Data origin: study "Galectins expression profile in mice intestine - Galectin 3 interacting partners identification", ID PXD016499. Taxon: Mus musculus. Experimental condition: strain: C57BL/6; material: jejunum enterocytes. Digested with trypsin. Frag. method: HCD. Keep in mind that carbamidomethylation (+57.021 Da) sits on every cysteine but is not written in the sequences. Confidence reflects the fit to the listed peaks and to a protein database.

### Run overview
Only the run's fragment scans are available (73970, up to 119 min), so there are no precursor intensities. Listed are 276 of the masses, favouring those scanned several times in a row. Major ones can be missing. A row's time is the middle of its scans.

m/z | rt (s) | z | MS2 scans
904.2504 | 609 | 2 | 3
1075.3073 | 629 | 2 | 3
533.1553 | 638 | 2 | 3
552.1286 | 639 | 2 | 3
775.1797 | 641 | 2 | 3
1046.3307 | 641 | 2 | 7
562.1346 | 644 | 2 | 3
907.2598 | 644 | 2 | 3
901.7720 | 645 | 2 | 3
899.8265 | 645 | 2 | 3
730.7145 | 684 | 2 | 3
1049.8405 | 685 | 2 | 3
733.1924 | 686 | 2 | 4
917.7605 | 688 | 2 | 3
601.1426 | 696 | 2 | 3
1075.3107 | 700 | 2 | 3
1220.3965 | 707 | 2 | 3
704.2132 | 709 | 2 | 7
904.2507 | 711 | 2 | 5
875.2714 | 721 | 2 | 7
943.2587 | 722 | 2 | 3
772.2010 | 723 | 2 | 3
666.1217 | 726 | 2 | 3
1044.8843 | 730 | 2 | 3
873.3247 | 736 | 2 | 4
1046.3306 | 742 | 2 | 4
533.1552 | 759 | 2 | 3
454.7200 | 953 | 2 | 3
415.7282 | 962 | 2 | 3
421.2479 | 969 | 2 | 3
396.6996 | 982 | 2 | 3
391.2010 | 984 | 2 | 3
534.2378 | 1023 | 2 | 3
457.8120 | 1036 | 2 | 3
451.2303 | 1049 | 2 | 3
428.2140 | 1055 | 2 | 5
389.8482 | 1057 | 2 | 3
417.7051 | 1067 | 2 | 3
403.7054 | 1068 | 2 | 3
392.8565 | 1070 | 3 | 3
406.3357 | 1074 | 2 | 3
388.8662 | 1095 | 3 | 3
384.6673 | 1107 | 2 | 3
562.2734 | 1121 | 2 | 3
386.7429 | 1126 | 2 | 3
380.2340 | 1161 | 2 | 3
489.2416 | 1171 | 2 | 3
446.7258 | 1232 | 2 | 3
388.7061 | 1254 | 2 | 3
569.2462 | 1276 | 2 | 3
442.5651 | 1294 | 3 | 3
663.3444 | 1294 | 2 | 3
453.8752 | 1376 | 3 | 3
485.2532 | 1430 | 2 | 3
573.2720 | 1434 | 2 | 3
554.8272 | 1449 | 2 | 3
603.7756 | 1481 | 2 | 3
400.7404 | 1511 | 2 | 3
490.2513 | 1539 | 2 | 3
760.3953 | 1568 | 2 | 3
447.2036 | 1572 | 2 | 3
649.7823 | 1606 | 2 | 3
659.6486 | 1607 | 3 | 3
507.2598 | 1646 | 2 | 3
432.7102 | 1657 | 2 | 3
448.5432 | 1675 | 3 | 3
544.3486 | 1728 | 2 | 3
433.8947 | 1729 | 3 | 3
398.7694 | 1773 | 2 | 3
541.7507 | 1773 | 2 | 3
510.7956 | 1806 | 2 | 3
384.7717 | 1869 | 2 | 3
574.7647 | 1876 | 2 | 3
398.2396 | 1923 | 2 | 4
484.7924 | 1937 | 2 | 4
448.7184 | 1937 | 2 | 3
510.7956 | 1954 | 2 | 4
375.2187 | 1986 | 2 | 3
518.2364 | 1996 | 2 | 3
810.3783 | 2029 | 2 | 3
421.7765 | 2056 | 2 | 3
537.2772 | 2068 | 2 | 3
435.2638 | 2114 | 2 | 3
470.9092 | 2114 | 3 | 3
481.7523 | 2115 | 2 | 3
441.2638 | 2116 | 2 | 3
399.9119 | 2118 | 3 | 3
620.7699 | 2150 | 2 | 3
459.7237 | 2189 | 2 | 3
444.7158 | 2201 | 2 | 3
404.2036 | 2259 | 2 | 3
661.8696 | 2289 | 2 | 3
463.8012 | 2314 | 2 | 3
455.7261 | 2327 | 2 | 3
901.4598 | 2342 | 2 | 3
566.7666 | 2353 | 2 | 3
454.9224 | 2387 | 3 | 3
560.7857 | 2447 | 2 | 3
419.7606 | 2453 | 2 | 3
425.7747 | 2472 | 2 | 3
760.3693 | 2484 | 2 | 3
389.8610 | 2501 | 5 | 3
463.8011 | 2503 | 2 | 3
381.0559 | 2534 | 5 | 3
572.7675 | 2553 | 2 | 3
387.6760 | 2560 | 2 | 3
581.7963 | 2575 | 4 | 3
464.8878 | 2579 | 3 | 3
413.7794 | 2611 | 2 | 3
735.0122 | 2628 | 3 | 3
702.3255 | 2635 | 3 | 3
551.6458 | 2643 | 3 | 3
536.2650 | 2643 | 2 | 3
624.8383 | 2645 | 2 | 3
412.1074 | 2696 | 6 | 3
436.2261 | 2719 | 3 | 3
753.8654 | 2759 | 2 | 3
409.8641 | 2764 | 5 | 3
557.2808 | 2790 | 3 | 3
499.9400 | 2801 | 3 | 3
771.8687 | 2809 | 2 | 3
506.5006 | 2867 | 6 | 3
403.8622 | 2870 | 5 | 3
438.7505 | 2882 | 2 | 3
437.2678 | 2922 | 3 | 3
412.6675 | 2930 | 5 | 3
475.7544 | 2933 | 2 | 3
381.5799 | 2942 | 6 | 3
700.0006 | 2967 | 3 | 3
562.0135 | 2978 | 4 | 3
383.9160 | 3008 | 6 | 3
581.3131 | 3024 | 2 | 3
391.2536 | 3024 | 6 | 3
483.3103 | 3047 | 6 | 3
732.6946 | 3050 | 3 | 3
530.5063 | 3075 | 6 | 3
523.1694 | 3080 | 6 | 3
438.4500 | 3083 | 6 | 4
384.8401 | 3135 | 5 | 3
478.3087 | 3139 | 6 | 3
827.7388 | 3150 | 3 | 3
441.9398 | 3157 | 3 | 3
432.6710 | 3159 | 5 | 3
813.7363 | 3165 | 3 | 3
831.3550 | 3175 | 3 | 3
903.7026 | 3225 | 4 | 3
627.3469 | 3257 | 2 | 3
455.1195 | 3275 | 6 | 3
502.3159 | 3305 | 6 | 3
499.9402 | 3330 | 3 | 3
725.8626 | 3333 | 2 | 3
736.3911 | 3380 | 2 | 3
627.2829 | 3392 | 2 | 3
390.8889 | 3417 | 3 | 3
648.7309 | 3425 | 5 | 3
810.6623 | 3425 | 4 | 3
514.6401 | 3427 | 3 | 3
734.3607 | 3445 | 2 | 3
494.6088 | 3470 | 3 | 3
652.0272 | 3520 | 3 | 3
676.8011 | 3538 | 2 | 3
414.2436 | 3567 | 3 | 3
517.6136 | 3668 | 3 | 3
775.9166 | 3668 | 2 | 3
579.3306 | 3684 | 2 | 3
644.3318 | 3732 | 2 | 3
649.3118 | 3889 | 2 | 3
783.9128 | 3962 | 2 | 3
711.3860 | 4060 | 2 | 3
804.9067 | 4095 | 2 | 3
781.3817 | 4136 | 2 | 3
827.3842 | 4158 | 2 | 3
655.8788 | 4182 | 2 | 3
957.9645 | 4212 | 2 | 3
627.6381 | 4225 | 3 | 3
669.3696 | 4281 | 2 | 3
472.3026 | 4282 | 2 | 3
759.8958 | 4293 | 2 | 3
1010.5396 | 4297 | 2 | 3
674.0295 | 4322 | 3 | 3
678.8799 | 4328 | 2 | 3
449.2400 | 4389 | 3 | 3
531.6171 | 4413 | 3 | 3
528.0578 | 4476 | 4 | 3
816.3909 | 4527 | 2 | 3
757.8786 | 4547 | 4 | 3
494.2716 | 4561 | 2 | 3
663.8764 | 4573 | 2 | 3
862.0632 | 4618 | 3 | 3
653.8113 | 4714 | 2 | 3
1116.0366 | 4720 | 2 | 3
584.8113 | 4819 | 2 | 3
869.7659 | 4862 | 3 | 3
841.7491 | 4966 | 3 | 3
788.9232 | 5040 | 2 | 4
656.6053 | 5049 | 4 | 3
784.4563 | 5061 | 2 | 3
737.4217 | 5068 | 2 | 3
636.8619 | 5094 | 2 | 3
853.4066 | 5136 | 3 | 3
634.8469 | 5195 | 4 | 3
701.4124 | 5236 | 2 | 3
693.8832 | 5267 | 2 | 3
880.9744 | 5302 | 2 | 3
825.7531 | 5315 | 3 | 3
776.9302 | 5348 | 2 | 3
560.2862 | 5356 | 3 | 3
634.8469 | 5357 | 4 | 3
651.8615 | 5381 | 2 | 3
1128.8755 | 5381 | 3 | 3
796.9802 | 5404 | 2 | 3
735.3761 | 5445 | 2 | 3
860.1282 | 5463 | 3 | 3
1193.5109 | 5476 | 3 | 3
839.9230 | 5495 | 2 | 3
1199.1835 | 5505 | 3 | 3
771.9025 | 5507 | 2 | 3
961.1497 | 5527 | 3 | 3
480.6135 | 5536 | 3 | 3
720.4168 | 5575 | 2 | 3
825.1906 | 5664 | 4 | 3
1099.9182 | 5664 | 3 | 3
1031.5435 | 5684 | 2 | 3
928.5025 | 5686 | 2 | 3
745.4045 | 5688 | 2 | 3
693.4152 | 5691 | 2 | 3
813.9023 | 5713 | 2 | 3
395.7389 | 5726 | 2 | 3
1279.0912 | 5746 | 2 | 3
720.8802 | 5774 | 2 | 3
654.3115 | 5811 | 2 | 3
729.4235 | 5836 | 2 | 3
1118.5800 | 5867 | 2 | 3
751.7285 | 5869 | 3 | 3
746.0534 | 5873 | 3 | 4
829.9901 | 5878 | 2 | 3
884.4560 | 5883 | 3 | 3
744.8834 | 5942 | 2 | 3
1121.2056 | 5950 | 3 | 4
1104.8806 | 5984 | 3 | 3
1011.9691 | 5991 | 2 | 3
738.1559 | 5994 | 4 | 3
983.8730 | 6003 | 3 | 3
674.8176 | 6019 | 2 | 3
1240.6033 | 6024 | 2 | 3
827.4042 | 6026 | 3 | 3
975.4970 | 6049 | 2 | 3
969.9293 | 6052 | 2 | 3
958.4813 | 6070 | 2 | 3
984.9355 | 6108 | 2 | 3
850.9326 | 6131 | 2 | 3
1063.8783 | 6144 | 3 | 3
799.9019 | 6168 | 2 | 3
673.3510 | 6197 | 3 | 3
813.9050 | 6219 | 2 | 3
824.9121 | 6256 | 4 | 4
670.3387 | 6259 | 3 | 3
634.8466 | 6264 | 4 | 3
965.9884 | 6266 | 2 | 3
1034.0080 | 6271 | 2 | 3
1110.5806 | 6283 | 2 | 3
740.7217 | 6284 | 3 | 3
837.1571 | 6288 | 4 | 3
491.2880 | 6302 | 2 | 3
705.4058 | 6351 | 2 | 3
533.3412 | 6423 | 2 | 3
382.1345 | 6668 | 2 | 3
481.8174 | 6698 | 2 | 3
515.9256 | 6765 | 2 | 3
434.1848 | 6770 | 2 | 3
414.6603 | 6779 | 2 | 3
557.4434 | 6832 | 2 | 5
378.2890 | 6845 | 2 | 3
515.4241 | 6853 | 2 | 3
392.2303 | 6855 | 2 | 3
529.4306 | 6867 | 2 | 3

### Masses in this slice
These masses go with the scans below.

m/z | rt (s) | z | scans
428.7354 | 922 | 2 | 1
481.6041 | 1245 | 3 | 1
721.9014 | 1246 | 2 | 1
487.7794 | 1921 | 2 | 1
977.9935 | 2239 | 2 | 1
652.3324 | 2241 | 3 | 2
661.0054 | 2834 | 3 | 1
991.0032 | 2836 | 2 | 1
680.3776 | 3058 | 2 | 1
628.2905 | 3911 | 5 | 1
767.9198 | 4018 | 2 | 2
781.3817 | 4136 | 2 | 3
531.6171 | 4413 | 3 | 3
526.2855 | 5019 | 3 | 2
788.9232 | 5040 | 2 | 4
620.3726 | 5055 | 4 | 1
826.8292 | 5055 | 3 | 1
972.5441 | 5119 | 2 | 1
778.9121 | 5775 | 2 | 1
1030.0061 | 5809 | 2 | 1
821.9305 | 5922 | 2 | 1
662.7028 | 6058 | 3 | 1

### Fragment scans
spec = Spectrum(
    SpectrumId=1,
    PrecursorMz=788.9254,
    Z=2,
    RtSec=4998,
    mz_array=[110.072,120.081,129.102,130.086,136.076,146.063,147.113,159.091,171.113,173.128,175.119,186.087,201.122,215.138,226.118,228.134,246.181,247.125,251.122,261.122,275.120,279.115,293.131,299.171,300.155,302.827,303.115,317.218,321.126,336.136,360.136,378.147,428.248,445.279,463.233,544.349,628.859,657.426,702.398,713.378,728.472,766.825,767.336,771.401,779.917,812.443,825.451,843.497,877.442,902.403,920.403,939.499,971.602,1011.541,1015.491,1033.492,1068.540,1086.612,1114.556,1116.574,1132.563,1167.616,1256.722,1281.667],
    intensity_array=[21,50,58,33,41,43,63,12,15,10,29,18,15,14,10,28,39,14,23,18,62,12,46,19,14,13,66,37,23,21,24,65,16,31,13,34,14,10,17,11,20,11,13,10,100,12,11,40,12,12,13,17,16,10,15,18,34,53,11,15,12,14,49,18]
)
Best hit: [+26.0157]-M[+15.9949]FGIDKDAIVQAVK (90%)
Ions assigned: 120.081 Imm-F, 129.102 y1-H2O, 130.086 y1-NH3, 146.063 a1, 147.113 y1, 171.113 int(GI), 228.134 int(VQ), 246.181 y2, 293.131 a2, 299.171 int(VQA), 300.155 int(DAI), 303.115 b2-H2O, 317.218 y3, 321.126 b2, 360.136 b3-H2O, 378.147 b3, 428.248 y4-NH3, 445.279 y4, 544.349 y5, 628.859 y12++, 657.426 y6, 702.398 y13++, 728.472 y7, 779.917 prec-H2O++, 843.497 y8, 902.403 b8-H2O, 920.403 b8, 971.602 y9, 1015.491 b9-H2O, 1033.492 b9, 1086.612 y10, 1114.556 b10-H2O, 1132.563 b10, 1256.722 y12

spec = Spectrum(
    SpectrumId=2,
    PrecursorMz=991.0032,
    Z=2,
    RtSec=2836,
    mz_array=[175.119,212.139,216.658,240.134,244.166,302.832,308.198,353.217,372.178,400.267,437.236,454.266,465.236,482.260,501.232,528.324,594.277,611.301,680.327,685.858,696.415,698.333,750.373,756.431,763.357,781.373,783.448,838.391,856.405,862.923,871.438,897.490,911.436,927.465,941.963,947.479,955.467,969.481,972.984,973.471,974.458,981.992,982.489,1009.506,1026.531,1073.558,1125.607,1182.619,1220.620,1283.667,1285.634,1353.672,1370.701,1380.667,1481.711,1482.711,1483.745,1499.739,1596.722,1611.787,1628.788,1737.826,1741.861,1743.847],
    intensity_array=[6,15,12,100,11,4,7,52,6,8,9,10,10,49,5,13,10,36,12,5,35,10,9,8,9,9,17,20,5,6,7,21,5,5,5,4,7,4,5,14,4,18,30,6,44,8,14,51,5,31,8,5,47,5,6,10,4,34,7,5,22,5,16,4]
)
Best hit: [+26.0157]-VNLEESTGVENSPAGARPK (85%)
Ions assigned: 212.139 a2, 240.134 b2, 244.166 y2, 353.217 b3, 372.178 int(LEE), 400.267 y3, 454.266 a4, 465.236 b4-NH3, 482.260 b4, 528.324 y5, 594.277 b5-NH3, 611.301 b5, 680.327 b6-H2O, 685.858 y14++, 696.415 y7, 698.333 b6, 750.373 y15++, 781.373 b7-H2O, 783.448 y8, 838.391 b8-H2O, 856.405 b8, 862.923 y17-NH3++, 871.438 y17++, 897.490 y9, 955.467 b9, 981.992 prec-H2O++, 982.489 prec-NH3++, 1009.506 y10-NH3, 1026.531 y10, 1125.607 y11, 1182.619 y12, 1283.667 y13, 1353.672 y14-NH3, 1370.701 y14, 1482.711 y15-NH3, 1499.739 y15, 1628.788 y16, 1737.826 b17, 1741.861 y17

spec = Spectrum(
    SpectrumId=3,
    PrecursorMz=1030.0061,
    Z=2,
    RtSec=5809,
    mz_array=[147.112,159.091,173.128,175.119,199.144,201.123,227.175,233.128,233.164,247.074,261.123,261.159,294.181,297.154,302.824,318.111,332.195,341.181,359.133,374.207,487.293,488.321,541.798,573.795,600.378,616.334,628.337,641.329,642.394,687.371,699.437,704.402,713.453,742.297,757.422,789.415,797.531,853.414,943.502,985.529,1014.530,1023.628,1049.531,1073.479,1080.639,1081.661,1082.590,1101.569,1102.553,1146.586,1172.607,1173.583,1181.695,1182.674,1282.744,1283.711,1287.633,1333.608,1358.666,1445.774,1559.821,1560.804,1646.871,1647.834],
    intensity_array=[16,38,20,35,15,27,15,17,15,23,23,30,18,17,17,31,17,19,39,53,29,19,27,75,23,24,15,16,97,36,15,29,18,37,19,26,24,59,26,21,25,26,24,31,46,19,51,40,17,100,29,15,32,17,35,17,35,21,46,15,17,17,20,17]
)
Best hit: EVWGDIADASAWDPVASIR with an M+1 precursor (99%)
Ions assigned: 159.091 Imm-W, 175.119 y1, 201.123 a2, 359.133 int(WGD), 642.394 y6, 757.422 y7, 943.502 y8, 1014.530 y9, 1101.569 y10, 1172.607 y11, 1287.633 y12, 1358.666 y13

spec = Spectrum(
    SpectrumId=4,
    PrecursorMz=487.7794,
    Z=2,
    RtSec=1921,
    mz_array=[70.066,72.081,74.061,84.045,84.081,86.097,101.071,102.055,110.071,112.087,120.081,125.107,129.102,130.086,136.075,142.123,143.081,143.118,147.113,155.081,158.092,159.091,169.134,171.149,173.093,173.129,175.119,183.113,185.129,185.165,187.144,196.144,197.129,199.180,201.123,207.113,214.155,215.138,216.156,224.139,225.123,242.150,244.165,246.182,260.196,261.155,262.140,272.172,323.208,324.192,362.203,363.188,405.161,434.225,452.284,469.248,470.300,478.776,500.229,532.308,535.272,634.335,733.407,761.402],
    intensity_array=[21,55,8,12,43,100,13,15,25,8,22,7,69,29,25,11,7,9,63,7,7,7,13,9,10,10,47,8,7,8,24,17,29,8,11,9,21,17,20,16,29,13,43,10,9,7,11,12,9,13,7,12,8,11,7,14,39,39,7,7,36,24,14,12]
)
Best hit: QLVVTATDK (99%)
Ions assigned: 72.081 Imm-V, 74.061 Imm-T, 84.045 Imm-Q-NH3, 84.081 Imm-K-NH3, 86.097 Imm-L/I, 101.071 a1, 129.102 y1-H2O, 130.086 y1-NH3, 147.113 y1, 155.081 int(TA-H2O), 173.093 int(TA), 173.129 int(VT-CO), 183.113 int(VT-H2O), 201.123 int(VT), 214.155 a2, 224.139 b2-H2O, 225.123 b2-NH3, 242.150 b2, 262.140 y2, 323.208 b3-H2O, 324.192 b3-NH3, 363.188 y3, 434.225 y4, 478.776 prec-H2O++, 535.272 y5, 634.335 y6, 733.407 y7

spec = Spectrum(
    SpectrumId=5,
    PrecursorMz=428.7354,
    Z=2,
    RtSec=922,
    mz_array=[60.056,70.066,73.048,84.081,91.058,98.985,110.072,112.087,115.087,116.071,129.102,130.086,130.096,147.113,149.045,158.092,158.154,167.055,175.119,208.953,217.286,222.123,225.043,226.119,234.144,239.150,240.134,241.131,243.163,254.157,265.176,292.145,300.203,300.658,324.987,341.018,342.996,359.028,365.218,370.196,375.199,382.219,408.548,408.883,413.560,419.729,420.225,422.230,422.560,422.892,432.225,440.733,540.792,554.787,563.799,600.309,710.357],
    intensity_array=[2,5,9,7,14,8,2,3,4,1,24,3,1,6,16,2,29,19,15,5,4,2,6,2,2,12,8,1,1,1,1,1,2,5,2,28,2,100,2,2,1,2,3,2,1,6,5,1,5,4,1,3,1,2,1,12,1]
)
Best hit: none found

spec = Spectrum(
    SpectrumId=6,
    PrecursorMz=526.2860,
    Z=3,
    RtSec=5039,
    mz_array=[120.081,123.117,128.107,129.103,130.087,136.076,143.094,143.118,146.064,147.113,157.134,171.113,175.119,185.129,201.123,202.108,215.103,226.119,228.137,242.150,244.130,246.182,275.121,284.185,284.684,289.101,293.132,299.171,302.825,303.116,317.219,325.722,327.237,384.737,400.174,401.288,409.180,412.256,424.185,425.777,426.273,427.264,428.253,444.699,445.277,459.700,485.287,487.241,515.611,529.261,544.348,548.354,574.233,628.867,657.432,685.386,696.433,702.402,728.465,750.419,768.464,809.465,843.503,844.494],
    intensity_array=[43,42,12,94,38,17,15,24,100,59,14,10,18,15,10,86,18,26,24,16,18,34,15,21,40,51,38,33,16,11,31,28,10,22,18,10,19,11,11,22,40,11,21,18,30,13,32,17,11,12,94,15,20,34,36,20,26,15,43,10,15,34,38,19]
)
Same neutral mass as scan 1, in a different charge state. Recurring here: that scan's y3, y4, y5, y6, y7, y8, y12++ and y13++.
Best hit: [+26.0157]-M[+15.9949]FGIDKDAIVQAVK (90%)
Ions assigned: 120.081 Imm-F, 129.103 y1-H2O, 130.087 y1-NH3, 146.064 a1, 147.113 y1, 246.182 y2, 293.132 a2, 299.171 int(VQA), 303.116 b2-H2O, 317.219 y3, 412.256 int(AIVQ), 427.264 y4-H2O, 428.253 y4-NH3, 445.277 y4, 544.348 y5, 628.867 y12++, 657.432 y6, 702.402 y13++, 728.465 y7, 843.503 y8

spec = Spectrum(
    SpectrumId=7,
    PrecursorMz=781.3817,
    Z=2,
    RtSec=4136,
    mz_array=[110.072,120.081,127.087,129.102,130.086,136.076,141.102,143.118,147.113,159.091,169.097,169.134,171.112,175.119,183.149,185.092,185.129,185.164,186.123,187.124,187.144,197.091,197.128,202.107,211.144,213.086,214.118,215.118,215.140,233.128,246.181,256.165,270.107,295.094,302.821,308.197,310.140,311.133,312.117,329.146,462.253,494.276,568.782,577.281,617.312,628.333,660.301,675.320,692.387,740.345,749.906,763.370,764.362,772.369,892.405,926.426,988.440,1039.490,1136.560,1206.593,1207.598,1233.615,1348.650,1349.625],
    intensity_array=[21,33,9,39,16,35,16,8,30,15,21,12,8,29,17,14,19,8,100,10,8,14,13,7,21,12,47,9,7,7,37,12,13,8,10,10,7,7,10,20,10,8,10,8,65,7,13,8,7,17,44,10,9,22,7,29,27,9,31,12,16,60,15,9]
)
Best hit: NVDPPIWYDTDVK (99%)
Ions assigned: 129.102 y1-H2O, 130.086 y1-NH3, 136.076 Imm-Y, 147.113 y1, 159.091 Imm-W, 183.149 int(PI-CO), 185.092 int(DP-CO), 186.123 a2, 187.124 a2 isotope, 197.091 b2-NH3, 211.144 int(PI), 213.086 int(DP), 214.118 b2, 246.181 y2, 308.197 int(PPI), 310.140 int(DPP), 311.133 b3-H2O, 312.117 b3-NH3, 329.146 b3, 462.253 y4, 494.276 int(PPIW), 568.782 y9++, 577.281 y5, 617.312 y10++, 740.345 y6, 772.369 prec-H2O++, 926.426 y7, 1136.560 y9, 1233.615 y10, 1348.650 y11

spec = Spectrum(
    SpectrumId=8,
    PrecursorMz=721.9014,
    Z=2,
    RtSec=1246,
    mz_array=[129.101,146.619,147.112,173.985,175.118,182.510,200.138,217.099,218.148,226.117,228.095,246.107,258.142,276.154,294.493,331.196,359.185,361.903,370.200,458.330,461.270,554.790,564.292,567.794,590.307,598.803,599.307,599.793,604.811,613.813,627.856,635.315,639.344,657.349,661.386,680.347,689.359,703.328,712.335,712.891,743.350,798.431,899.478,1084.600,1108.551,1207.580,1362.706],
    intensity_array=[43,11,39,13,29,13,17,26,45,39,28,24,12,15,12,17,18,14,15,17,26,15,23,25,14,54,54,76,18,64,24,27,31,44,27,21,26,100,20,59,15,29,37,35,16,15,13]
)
Best hit: TSGLGKTHTVGSVAK (99%)
Ions assigned: 129.101 y1-H2O, 147.112 y1, 200.138 y2-H2O, 218.148 y2, 228.095 b3-H2O, 246.107 b3, 258.142 int(SGL), 331.196 y7++, 359.185 b4, 461.270 y5, 554.790 b12-H2O++, 604.811 b13-NH3++, 627.856 y13++, 661.386 y7, 712.891 prec-H2O++, 798.431 y8, 899.478 y9, 1084.600 y11, 1108.551 b12-H2O

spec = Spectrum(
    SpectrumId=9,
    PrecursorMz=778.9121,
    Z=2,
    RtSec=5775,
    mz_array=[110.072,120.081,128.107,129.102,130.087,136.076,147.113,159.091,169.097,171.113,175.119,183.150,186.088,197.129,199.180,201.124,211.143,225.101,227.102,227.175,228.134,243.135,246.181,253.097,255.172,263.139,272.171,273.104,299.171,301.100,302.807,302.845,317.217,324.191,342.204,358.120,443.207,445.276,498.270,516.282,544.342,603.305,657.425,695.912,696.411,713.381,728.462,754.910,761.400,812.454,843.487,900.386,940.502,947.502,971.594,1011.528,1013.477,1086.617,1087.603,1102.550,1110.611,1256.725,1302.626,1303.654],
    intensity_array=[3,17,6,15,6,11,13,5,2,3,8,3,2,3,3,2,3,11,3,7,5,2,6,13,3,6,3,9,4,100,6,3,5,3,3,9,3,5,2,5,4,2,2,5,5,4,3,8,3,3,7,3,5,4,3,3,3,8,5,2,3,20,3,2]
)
Best hit: no reliable match

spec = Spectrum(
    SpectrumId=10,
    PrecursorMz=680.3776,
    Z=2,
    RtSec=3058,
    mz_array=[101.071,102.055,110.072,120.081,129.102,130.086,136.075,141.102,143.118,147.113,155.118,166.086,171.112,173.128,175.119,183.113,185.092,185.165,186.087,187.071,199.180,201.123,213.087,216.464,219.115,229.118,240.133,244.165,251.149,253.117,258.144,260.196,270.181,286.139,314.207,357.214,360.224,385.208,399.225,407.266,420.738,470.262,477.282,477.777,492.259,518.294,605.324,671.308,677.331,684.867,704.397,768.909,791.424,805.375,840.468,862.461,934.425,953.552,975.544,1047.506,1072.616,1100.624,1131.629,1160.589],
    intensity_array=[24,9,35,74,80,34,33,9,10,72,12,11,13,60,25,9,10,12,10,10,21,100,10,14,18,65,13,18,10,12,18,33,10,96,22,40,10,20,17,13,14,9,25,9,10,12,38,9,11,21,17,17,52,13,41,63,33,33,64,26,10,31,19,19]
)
Best hit: VEGVLASVSGTNVK (99%)
Ions assigned: 102.055 Imm-E, 129.102 y1-H2O, 130.086 y1-NH3, 147.113 y1, 201.123 a2, 229.118 b2, 258.144 a3, 270.181 int(GVL), 286.139 b3, 357.214 a4, 360.224 y3, 385.208 b4, 399.225 int(EGVL), 518.294 y5, 605.324 y6, 704.397 y7, 791.424 y8, 862.461 y9, 975.544 y10, 1131.629 y12

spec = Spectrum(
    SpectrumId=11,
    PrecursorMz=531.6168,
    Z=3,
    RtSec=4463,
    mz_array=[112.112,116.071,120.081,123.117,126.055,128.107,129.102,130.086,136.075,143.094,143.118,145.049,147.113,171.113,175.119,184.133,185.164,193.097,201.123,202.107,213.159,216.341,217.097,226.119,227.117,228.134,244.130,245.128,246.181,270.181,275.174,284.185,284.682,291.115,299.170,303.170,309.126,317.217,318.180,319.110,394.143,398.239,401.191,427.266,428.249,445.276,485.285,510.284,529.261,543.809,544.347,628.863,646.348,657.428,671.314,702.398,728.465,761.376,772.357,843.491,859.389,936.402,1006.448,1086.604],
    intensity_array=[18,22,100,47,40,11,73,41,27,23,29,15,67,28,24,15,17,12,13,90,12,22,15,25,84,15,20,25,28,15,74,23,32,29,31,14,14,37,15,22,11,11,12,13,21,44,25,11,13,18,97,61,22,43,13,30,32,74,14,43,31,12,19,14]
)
Against scan 1, the neutral mass is about 15.99 Da heavier. Recurring here: scan 1's y4, y5, y6, y7, y8, y10, y12++ and y13++. Moved by the same mass: that scan's b3 to 394.143, b8 to 936.402.
Best hit: [+42.0106]-M[+15.9949]FGIDKDAIVQAVK (90%)
Ions assigned: 120.081 Imm-F, 129.102 y1-H2O, 130.086 y1-NH3, 147.113 y1, 246.181 y2, 299.170 int(VQA), 309.126 a2, 317.217 y3, 318.180 int(FGI), 319.110 b2-H2O, 394.143 b3, 398.239 int(VQAV), 427.266 y4-H2O, 428.249 y4-NH3, 445.276 y4, 510.284 prec-CH4SO+++, 543.809 y10++, 544.347 y5, 628.863 y12++, 657.428 y6, 702.398 y13++, 728.465 y7, 843.491 y8, 936.402 b8, 1086.604 y10

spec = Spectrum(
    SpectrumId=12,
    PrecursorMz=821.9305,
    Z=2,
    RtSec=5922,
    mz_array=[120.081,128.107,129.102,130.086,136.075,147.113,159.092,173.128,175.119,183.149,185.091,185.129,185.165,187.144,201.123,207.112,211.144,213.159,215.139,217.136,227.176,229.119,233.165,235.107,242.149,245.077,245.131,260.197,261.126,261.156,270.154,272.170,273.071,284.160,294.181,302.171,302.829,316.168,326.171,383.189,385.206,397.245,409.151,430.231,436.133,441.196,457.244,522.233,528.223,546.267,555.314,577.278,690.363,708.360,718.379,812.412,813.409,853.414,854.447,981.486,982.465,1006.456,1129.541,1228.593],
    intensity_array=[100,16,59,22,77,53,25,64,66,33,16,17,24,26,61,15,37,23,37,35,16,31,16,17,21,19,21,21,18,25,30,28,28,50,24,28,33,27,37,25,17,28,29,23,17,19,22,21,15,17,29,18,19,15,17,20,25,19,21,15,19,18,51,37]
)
Best hit: SLTLVFEYLDSDLK (99%)
Ions assigned: 120.081 Imm-F, 129.102 y1-H2O, 130.086 y1-NH3, 136.075 Imm-Y, 147.113 y1, 173.128 a2, 201.123 b2, 260.197 y2, 284.160 b3-H2O, 302.171 b3, 397.245 b4-H2O, 577.278 y5, 690.363 y6, 813.409 prec-NH3++, 853.414 y7, 982.465 y8, 1129.541 y9, 1228.593 y10

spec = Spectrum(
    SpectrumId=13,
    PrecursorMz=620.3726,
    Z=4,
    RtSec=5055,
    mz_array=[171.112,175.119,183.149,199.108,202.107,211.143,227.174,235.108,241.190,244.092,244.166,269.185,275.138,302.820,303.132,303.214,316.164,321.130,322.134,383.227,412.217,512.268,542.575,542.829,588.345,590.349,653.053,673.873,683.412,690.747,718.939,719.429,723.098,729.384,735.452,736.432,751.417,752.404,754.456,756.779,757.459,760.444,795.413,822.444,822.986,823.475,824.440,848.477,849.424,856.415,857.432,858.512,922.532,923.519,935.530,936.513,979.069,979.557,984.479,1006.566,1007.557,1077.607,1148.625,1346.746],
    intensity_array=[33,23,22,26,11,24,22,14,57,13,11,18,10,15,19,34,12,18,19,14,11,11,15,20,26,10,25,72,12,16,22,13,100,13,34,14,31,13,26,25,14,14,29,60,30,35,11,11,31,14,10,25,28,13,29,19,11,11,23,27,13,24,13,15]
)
Best hit: IPTPLLQAHAAAQALLRPLVAGTR (90%)
Ions assigned: 175.119 y1, 183.149 a2, 211.143 b2, 316.164 y3-NH3, 542.575 y21++++, 542.829 y21++++ isotope, 653.053 y19+++, 683.412 y13++, 690.747 y20+++, 718.939 y14++, 723.098 y21+++, 754.456 y15++, 756.779 y22+++, 822.986 y16++, 858.512 y17++, 922.532 y18++, 979.069 y19++

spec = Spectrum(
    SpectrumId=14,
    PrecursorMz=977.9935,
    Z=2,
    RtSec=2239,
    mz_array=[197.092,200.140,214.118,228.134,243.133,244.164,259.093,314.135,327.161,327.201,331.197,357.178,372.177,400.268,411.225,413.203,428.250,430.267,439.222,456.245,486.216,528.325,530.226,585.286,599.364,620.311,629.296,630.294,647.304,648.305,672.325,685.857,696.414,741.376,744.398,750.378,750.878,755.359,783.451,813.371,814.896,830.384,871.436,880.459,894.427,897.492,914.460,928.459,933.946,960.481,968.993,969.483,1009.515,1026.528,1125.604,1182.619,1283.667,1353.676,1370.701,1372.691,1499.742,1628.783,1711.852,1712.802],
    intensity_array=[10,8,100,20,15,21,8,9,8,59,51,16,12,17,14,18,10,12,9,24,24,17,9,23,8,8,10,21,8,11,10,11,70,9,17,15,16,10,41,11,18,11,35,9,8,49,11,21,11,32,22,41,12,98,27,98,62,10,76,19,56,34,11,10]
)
Compared with scan 2, this peptide measures about 26.02 Da lighter. Shared peaks include that scan's y12, y13, y14, y14++, y15, y15++, y16 and y17++. Shifted by that mass: that scan's b2 to 214.118, b3 to 327.201, b4 to 456.245, b5 to 585.286, b6 to 672.325.
Best hit: VNLEESTGVENSPAGARPK (99%)
Ions assigned: 197.092 b2-NH3, 200.140 int(NL-CO), 214.118 b2, 228.134 int(NL), 243.133 int(LE), 244.164 y2, 259.093 int(EE), 327.201 b3, 357.178 int(NLE), 372.177 int(LEE), 400.268 y3, 428.250 a4, 439.222 b4-NH3, 456.245 b4, 486.216 int(NLEE), 528.325 y5, 585.286 b5, 599.364 y6, 672.325 b6, 685.857 y14++, 696.414 y7, 741.376 y15-H2O++, 750.378 y15++, 750.878 y15++ isotope, 755.359 b7-H2O, 783.451 y8, 813.371 b8-NH3, 814.896 y16++, 830.384 b8, 871.436 y17++, 880.459 y9-NH3, 897.492 y9, 928.459 y18++, 968.993 prec-H2O++, 969.483 prec-NH3++, 1009.515 y10-NH3, 1026.528 y10, 1125.604 y11, 1182.619 y12, 1283.667 y13, 1353.676 y14-NH3, 1370.701 y14, 1499.742 y15, 1628.783 y16

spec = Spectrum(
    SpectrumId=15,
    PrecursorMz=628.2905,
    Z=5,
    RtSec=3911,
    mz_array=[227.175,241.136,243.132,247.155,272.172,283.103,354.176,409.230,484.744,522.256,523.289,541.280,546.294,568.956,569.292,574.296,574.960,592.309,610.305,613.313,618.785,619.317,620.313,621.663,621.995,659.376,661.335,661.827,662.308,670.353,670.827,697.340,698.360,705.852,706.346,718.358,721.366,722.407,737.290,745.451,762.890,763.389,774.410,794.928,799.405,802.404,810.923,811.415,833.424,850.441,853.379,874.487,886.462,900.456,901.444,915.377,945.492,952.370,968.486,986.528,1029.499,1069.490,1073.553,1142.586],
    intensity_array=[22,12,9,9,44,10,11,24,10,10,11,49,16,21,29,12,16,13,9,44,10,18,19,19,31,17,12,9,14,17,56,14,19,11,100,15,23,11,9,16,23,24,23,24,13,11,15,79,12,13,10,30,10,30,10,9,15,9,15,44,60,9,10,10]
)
Best hit: no confident match

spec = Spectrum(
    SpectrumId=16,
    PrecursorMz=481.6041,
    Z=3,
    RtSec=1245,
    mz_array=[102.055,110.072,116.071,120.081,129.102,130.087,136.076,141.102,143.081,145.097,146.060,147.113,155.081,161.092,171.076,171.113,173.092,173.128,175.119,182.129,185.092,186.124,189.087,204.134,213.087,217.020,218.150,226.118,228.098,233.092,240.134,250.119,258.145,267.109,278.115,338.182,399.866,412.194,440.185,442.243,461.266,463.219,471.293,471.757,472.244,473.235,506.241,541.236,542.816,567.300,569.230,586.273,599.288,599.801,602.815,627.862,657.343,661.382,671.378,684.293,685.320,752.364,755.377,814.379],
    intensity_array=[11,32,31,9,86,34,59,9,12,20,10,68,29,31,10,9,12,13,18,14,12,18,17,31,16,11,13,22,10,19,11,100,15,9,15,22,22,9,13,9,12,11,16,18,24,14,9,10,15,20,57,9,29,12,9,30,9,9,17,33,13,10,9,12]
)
The same neutral mass as scan 8, in a different charge state and at about the same time. Shared peaks include that scan's y1, y2, y7 and y13++.
Best hit: TSGLGKTHTVGSVAK (99%)
Ions assigned: 110.072 Imm-H, 129.102 y1-H2O, 130.087 y1-NH3, 147.113 y1, 161.092 a2, 171.076 b2-H2O, 189.087 b2, 218.150 y2, 228.098 b3-H2O, 240.134 int(SGL-H2O), 258.145 int(SGL), 338.182 int(HTV), 627.862 y13++, 661.382 y7, 671.378 y14++

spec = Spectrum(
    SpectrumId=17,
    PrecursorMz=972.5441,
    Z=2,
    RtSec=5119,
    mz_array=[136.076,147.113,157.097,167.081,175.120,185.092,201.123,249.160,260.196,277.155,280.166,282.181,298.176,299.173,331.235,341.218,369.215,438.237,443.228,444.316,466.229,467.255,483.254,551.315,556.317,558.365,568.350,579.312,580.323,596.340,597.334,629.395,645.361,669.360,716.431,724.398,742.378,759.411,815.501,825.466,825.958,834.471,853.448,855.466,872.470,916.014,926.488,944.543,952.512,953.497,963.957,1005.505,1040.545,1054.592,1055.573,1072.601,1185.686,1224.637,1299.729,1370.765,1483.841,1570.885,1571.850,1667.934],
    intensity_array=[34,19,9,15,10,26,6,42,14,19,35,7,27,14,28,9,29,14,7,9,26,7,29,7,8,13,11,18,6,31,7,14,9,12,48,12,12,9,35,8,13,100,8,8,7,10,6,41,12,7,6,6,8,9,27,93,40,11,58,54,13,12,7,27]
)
Best hit: LYPSLANIQEVSANIAIK (99%)
Ions assigned: 136.076 Imm-Y, 147.113 y1, 157.097 int(PS-CO), 167.081 int(PS-H2O), 185.092 int(PS), 201.123 int(SL), 249.160 a2, 260.196 y2, 277.155 b2, 280.166 int(PSL-H2O), 298.176 int(PSL), 299.173 int(LAN), 331.235 y3, 369.215 int(PSLA), 443.228 b4-H2O, 444.316 y4, 483.254 int(PSLAN), 556.317 b5-H2O, 558.365 y5, 596.340 int(PSLANI), 629.395 y6, 645.361 b6, 716.431 y7, 742.378 b7-NH3, 759.411 b7, 815.501 y8, 825.466 y16-H2O++, 825.958 y16-NH3++, 834.471 y16++, 855.466 b8-NH3, 944.543 y9, 1054.592 y10-H2O, 1055.573 y10-NH3, 1072.601 y10, 1185.686 y11, 1299.729 y12, 1370.765 y13, 1483.841 y14, 1570.885 y15, 1667.934 y16

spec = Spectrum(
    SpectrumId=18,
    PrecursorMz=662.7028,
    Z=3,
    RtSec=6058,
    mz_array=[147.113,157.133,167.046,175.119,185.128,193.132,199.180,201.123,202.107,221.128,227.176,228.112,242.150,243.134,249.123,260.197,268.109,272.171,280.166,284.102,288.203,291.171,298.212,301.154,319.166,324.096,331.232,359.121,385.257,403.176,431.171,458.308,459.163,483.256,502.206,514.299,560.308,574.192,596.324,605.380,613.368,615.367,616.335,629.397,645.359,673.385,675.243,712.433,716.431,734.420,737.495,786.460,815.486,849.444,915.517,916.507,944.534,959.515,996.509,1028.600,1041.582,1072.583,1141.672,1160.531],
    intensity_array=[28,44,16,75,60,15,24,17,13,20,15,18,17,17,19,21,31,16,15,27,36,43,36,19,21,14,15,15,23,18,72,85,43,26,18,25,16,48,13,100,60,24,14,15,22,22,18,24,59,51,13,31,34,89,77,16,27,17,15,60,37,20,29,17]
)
Relative to scan 17, the neutral mass is about 42.01 Da heavier. Recurring here: that scan's y1, y2, y3, y6, y7, y8, y9 and y10. Moved by the same mass: that scan's b2 to 319.166.
Best hit: [+42.0106]-LYPSLANIQEVSANIAIK (85%)
Ions assigned: 147.113 y1, 260.197 y2, 291.171 a2, 301.154 b2-H2O, 319.166 b2, 331.232 y3, 616.335 b5, 629.397 y6, 716.431 y7, 815.486 y8, 944.534 y9, 1072.583 y10

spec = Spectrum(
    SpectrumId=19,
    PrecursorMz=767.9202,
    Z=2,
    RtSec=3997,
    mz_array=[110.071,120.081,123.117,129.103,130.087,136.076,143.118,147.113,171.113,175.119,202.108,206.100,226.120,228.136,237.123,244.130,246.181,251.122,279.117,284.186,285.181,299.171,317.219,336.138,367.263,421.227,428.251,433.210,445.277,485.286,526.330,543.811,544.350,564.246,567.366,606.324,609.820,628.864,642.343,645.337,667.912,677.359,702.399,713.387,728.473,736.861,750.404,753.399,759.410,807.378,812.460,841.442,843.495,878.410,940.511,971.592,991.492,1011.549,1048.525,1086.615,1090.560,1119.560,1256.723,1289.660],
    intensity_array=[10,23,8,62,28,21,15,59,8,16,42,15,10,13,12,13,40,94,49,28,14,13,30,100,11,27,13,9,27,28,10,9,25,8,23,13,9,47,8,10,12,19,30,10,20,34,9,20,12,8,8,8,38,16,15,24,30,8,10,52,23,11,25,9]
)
Compared with scan 6, this peptide measures about 42.01 Da lighter. Shared peaks include scan 6's y2, y3, y4, y5, y7, y8, y12++ and y13++.
Best hit: MFGIDKDAIVQAVK (99%)
Ions assigned: 120.081 Imm-F, 129.103 y1-H2O, 130.087 y1-NH3, 143.118 int(GI-CO), 147.113 y1, 171.113 int(GI), 228.136 int(VQ), 244.130 int(DK), 246.181 y2, 251.122 a2, 279.117 b2, 299.171 int(VQA), 317.219 y3, 336.138 b3, 428.251 y4-NH3, 433.210 int(FGID), 445.277 y4, 543.811 y10++, 544.350 y5, 564.246 b5, 609.820 b11++, 628.864 y12++, 645.337 b12++, 702.399 y13++, 728.473 y7, 759.410 prec-NH3++, 807.378 b7, 843.495 y8, 878.410 b8, 971.592 y9, 991.492 b9, 1086.615 y10, 1090.560 b10, 1256.723 y12, 1289.660 b12
Apparently also in the isolation window: KQADLEKEELAEELASSLSGR, 3+, precursor 768.40. Ions: 175.119 y1, 606.324 y6, 677.359 y7, 1048.525 y10, 1119.560 y11

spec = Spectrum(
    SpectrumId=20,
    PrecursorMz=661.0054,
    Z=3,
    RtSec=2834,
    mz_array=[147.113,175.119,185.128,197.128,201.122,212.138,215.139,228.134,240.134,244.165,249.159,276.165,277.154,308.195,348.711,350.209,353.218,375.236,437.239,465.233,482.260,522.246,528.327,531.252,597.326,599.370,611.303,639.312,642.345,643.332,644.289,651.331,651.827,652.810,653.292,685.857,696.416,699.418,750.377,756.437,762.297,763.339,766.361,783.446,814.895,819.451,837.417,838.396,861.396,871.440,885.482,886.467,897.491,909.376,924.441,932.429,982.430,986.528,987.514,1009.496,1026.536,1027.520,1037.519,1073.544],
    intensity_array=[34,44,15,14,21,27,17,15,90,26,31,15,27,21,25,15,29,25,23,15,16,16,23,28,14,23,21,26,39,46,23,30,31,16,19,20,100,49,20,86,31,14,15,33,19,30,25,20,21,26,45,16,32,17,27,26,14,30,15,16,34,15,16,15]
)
The same neutral mass as scan 2, in a different charge state and at about the same time. The peaks in common include that scan's y5, y7, y8, y9, y10, y14++, y15++ and y17++.
Best hit: [+26.0157]-VNLEESTGVENSPAGARPK (90%)
Ions assigned: 147.113 y1, 212.138 a2, 240.134 b2, 244.165 y2, 348.711 y7++, 353.218 b3, 465.233 b4-NH3, 482.260 b4, 528.327 y5, 599.370 y6, 611.303 b5, 642.345 y13++, 685.857 y14++, 696.416 y7, 750.377 y15++, 783.446 y8, 814.895 y16++, 838.396 b8-H2O, 871.440 y17++, 897.491 y9, 1009.496 y10-NH3, 1026.536 y10

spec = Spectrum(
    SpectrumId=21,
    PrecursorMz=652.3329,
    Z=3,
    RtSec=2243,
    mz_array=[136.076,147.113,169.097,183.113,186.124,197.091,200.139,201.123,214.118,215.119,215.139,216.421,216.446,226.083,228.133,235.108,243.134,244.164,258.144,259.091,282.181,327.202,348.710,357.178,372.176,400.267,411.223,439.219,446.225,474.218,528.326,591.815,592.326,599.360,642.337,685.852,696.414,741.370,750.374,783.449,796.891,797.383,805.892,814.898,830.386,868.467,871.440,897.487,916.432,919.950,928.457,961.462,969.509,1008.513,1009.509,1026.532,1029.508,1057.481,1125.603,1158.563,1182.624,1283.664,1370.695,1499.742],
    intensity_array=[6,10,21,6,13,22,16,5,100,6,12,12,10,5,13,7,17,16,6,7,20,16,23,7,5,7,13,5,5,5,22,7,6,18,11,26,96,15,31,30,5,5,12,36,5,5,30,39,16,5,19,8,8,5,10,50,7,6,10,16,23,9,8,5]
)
The same neutral mass as scan 14, in a different charge state and at about the same time. Shared peaks include scan 14's y13, y14, y14++, y15, y15++, y16++, y17++ and y18++.
Best hit: VNLEESTGVENSPAGARPK (99%)
Ions assigned: 147.113 y1, 169.097 int(PA), 186.124 a2, 197.091 b2-NH3, 200.139 int(NL-CO), 214.118 b2, 215.139 int(LE-CO), 228.133 int(NL), 243.134 int(LE), 244.164 y2, 258.144 int(TGV), 259.091 int(EE), 327.202 b3, 348.710 y7++, 357.178 int(NLE), 372.176 int(LEE), 400.267 y3, 439.219 b4-NH3, 528.326 y5, 591.815 y12++, 599.360 y6, 642.337 y13++, 685.852 y14++, 696.414 y7, 741.370 y15-H2O++, 750.374 y15++, 783.449 y8, 805.892 y16-H2O++, 814.898 y16++, 830.386 b8, 871.440 y17++, 897.487 y9, 919.950 y18-NH3++, 928.457 y18++, 1008.513 y10-H2O, 1009.509 y10-NH3, 1026.532 y10, 1125.603 y11, 1182.624 y12, 1283.664 y13, 1370.695 y14, 1499.742 y15

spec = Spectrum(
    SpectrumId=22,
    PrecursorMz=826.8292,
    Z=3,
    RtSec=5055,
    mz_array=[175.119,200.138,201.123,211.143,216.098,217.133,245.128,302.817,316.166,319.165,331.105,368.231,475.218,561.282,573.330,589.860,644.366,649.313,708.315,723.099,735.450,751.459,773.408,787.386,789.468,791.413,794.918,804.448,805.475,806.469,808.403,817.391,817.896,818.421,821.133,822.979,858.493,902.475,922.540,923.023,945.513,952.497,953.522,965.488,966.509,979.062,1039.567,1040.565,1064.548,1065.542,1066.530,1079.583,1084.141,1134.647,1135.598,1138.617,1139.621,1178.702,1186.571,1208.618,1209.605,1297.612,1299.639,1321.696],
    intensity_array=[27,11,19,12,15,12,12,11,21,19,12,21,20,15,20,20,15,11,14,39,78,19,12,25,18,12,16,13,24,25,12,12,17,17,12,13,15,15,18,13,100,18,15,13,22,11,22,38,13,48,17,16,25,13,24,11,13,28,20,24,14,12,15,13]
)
The same neutral mass as scan 13, at another charge and at about the same time. The peaks in common include that scan's b2, y1, y16++, y17++, y18++, y19++ and y21+++.
Best hit: IPTPLLQAHAAAQALLRPLVAGTR (90%)
Ions assigned: 175.119 y1, 211.143 b2, 316.166 y3-NH3, 723.099 y21+++, 805.475 b16++, 822.979 y16++, 858.493 y17++, 922.540 y18++, 979.062 y19++, 1084.141 y21++, 1134.647 y22++

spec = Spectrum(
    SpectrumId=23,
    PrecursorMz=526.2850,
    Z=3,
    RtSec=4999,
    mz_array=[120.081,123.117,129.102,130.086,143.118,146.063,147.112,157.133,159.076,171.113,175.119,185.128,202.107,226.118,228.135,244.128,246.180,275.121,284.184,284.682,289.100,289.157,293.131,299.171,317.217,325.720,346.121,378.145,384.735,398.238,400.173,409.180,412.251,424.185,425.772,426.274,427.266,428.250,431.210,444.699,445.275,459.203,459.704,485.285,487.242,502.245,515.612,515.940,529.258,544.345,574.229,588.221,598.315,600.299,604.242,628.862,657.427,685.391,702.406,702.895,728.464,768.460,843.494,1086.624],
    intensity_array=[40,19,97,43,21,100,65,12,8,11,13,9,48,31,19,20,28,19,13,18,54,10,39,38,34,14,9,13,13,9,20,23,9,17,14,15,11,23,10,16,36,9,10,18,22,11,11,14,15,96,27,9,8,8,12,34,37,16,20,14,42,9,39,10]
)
Compared with scan 11, the neutral mass is about 16.00 Da lighter. Shared peaks include that scan's y2, y3, y4, y5, y6, y7, y8 and y12++. Shifted by that mass: that scan's b3 to 378.145.
Best hit: [+42.0106]-MFGIDKDAIVQAVK (90%)
Ions assigned: 120.081 Imm-F, 129.102 y1-H2O, 130.086 y1-NH3, 143.118 int(GI-CO), 146.063 a1, 147.112 y1, 157.133 int(AI-CO), 171.113 int(GI), 185.128 int(AI), 228.135 int(VQ), 244.128 int(DK), 246.180 y2, 293.131 a2, 299.171 int(VQA), 317.217 y3, 378.145 b3, 398.238 int(VQAV), 412.251 int(AIVQ), 427.266 y4-H2O, 428.250 y4-NH3, 445.275 y4, 544.345 y5, 628.862 y12++, 657.427 y6, 728.464 y7, 843.494 y8

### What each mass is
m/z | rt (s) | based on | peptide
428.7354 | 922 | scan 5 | no label
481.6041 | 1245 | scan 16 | TSGLGKTHTVGSVAK
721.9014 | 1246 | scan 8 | TSGLGKTHTVGSVAK
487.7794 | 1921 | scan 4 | QLVVTATDK
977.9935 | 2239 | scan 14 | VNLEESTGVENSPAGARPK
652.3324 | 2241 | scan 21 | VNLEESTGVENSPAGARPK
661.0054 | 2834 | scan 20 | [+26.0157]-VNLEESTGVENSPAGARPK
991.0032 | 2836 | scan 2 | [+26.0157]-VNLEESTGVENSPAGARPK
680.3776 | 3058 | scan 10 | VEGVLASVSGTNVK
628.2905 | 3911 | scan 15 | no label
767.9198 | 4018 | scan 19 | MFGIDKDAIVQAVK
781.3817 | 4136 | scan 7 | NVDPPIWYDTDVK
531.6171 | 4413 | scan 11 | [+42.0106]-M[+15.9949]FGIDKDAIVQAVK
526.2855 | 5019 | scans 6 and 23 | [+26.0157]-M[+15.9949]FGIDKDAIVQAVK
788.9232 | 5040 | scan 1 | [+26.0157]-M[+15.9949]FGIDKDAIVQAVK
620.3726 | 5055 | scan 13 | IPTPLLQAHAAAQALLRPLVAGTR
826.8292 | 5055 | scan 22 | IPTPLLQAHAAAQALLRPLVAGTR
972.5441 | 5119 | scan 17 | LYPSLANIQEVSANIAIK
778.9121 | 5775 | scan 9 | no label
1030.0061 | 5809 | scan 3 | EVWGDIADASAWDPVASIR with an M+1 precursor
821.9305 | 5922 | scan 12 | SLTLVFEYLDSDLK
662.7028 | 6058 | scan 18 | [+42.0106]-LYPSLANIQEVSANIAIK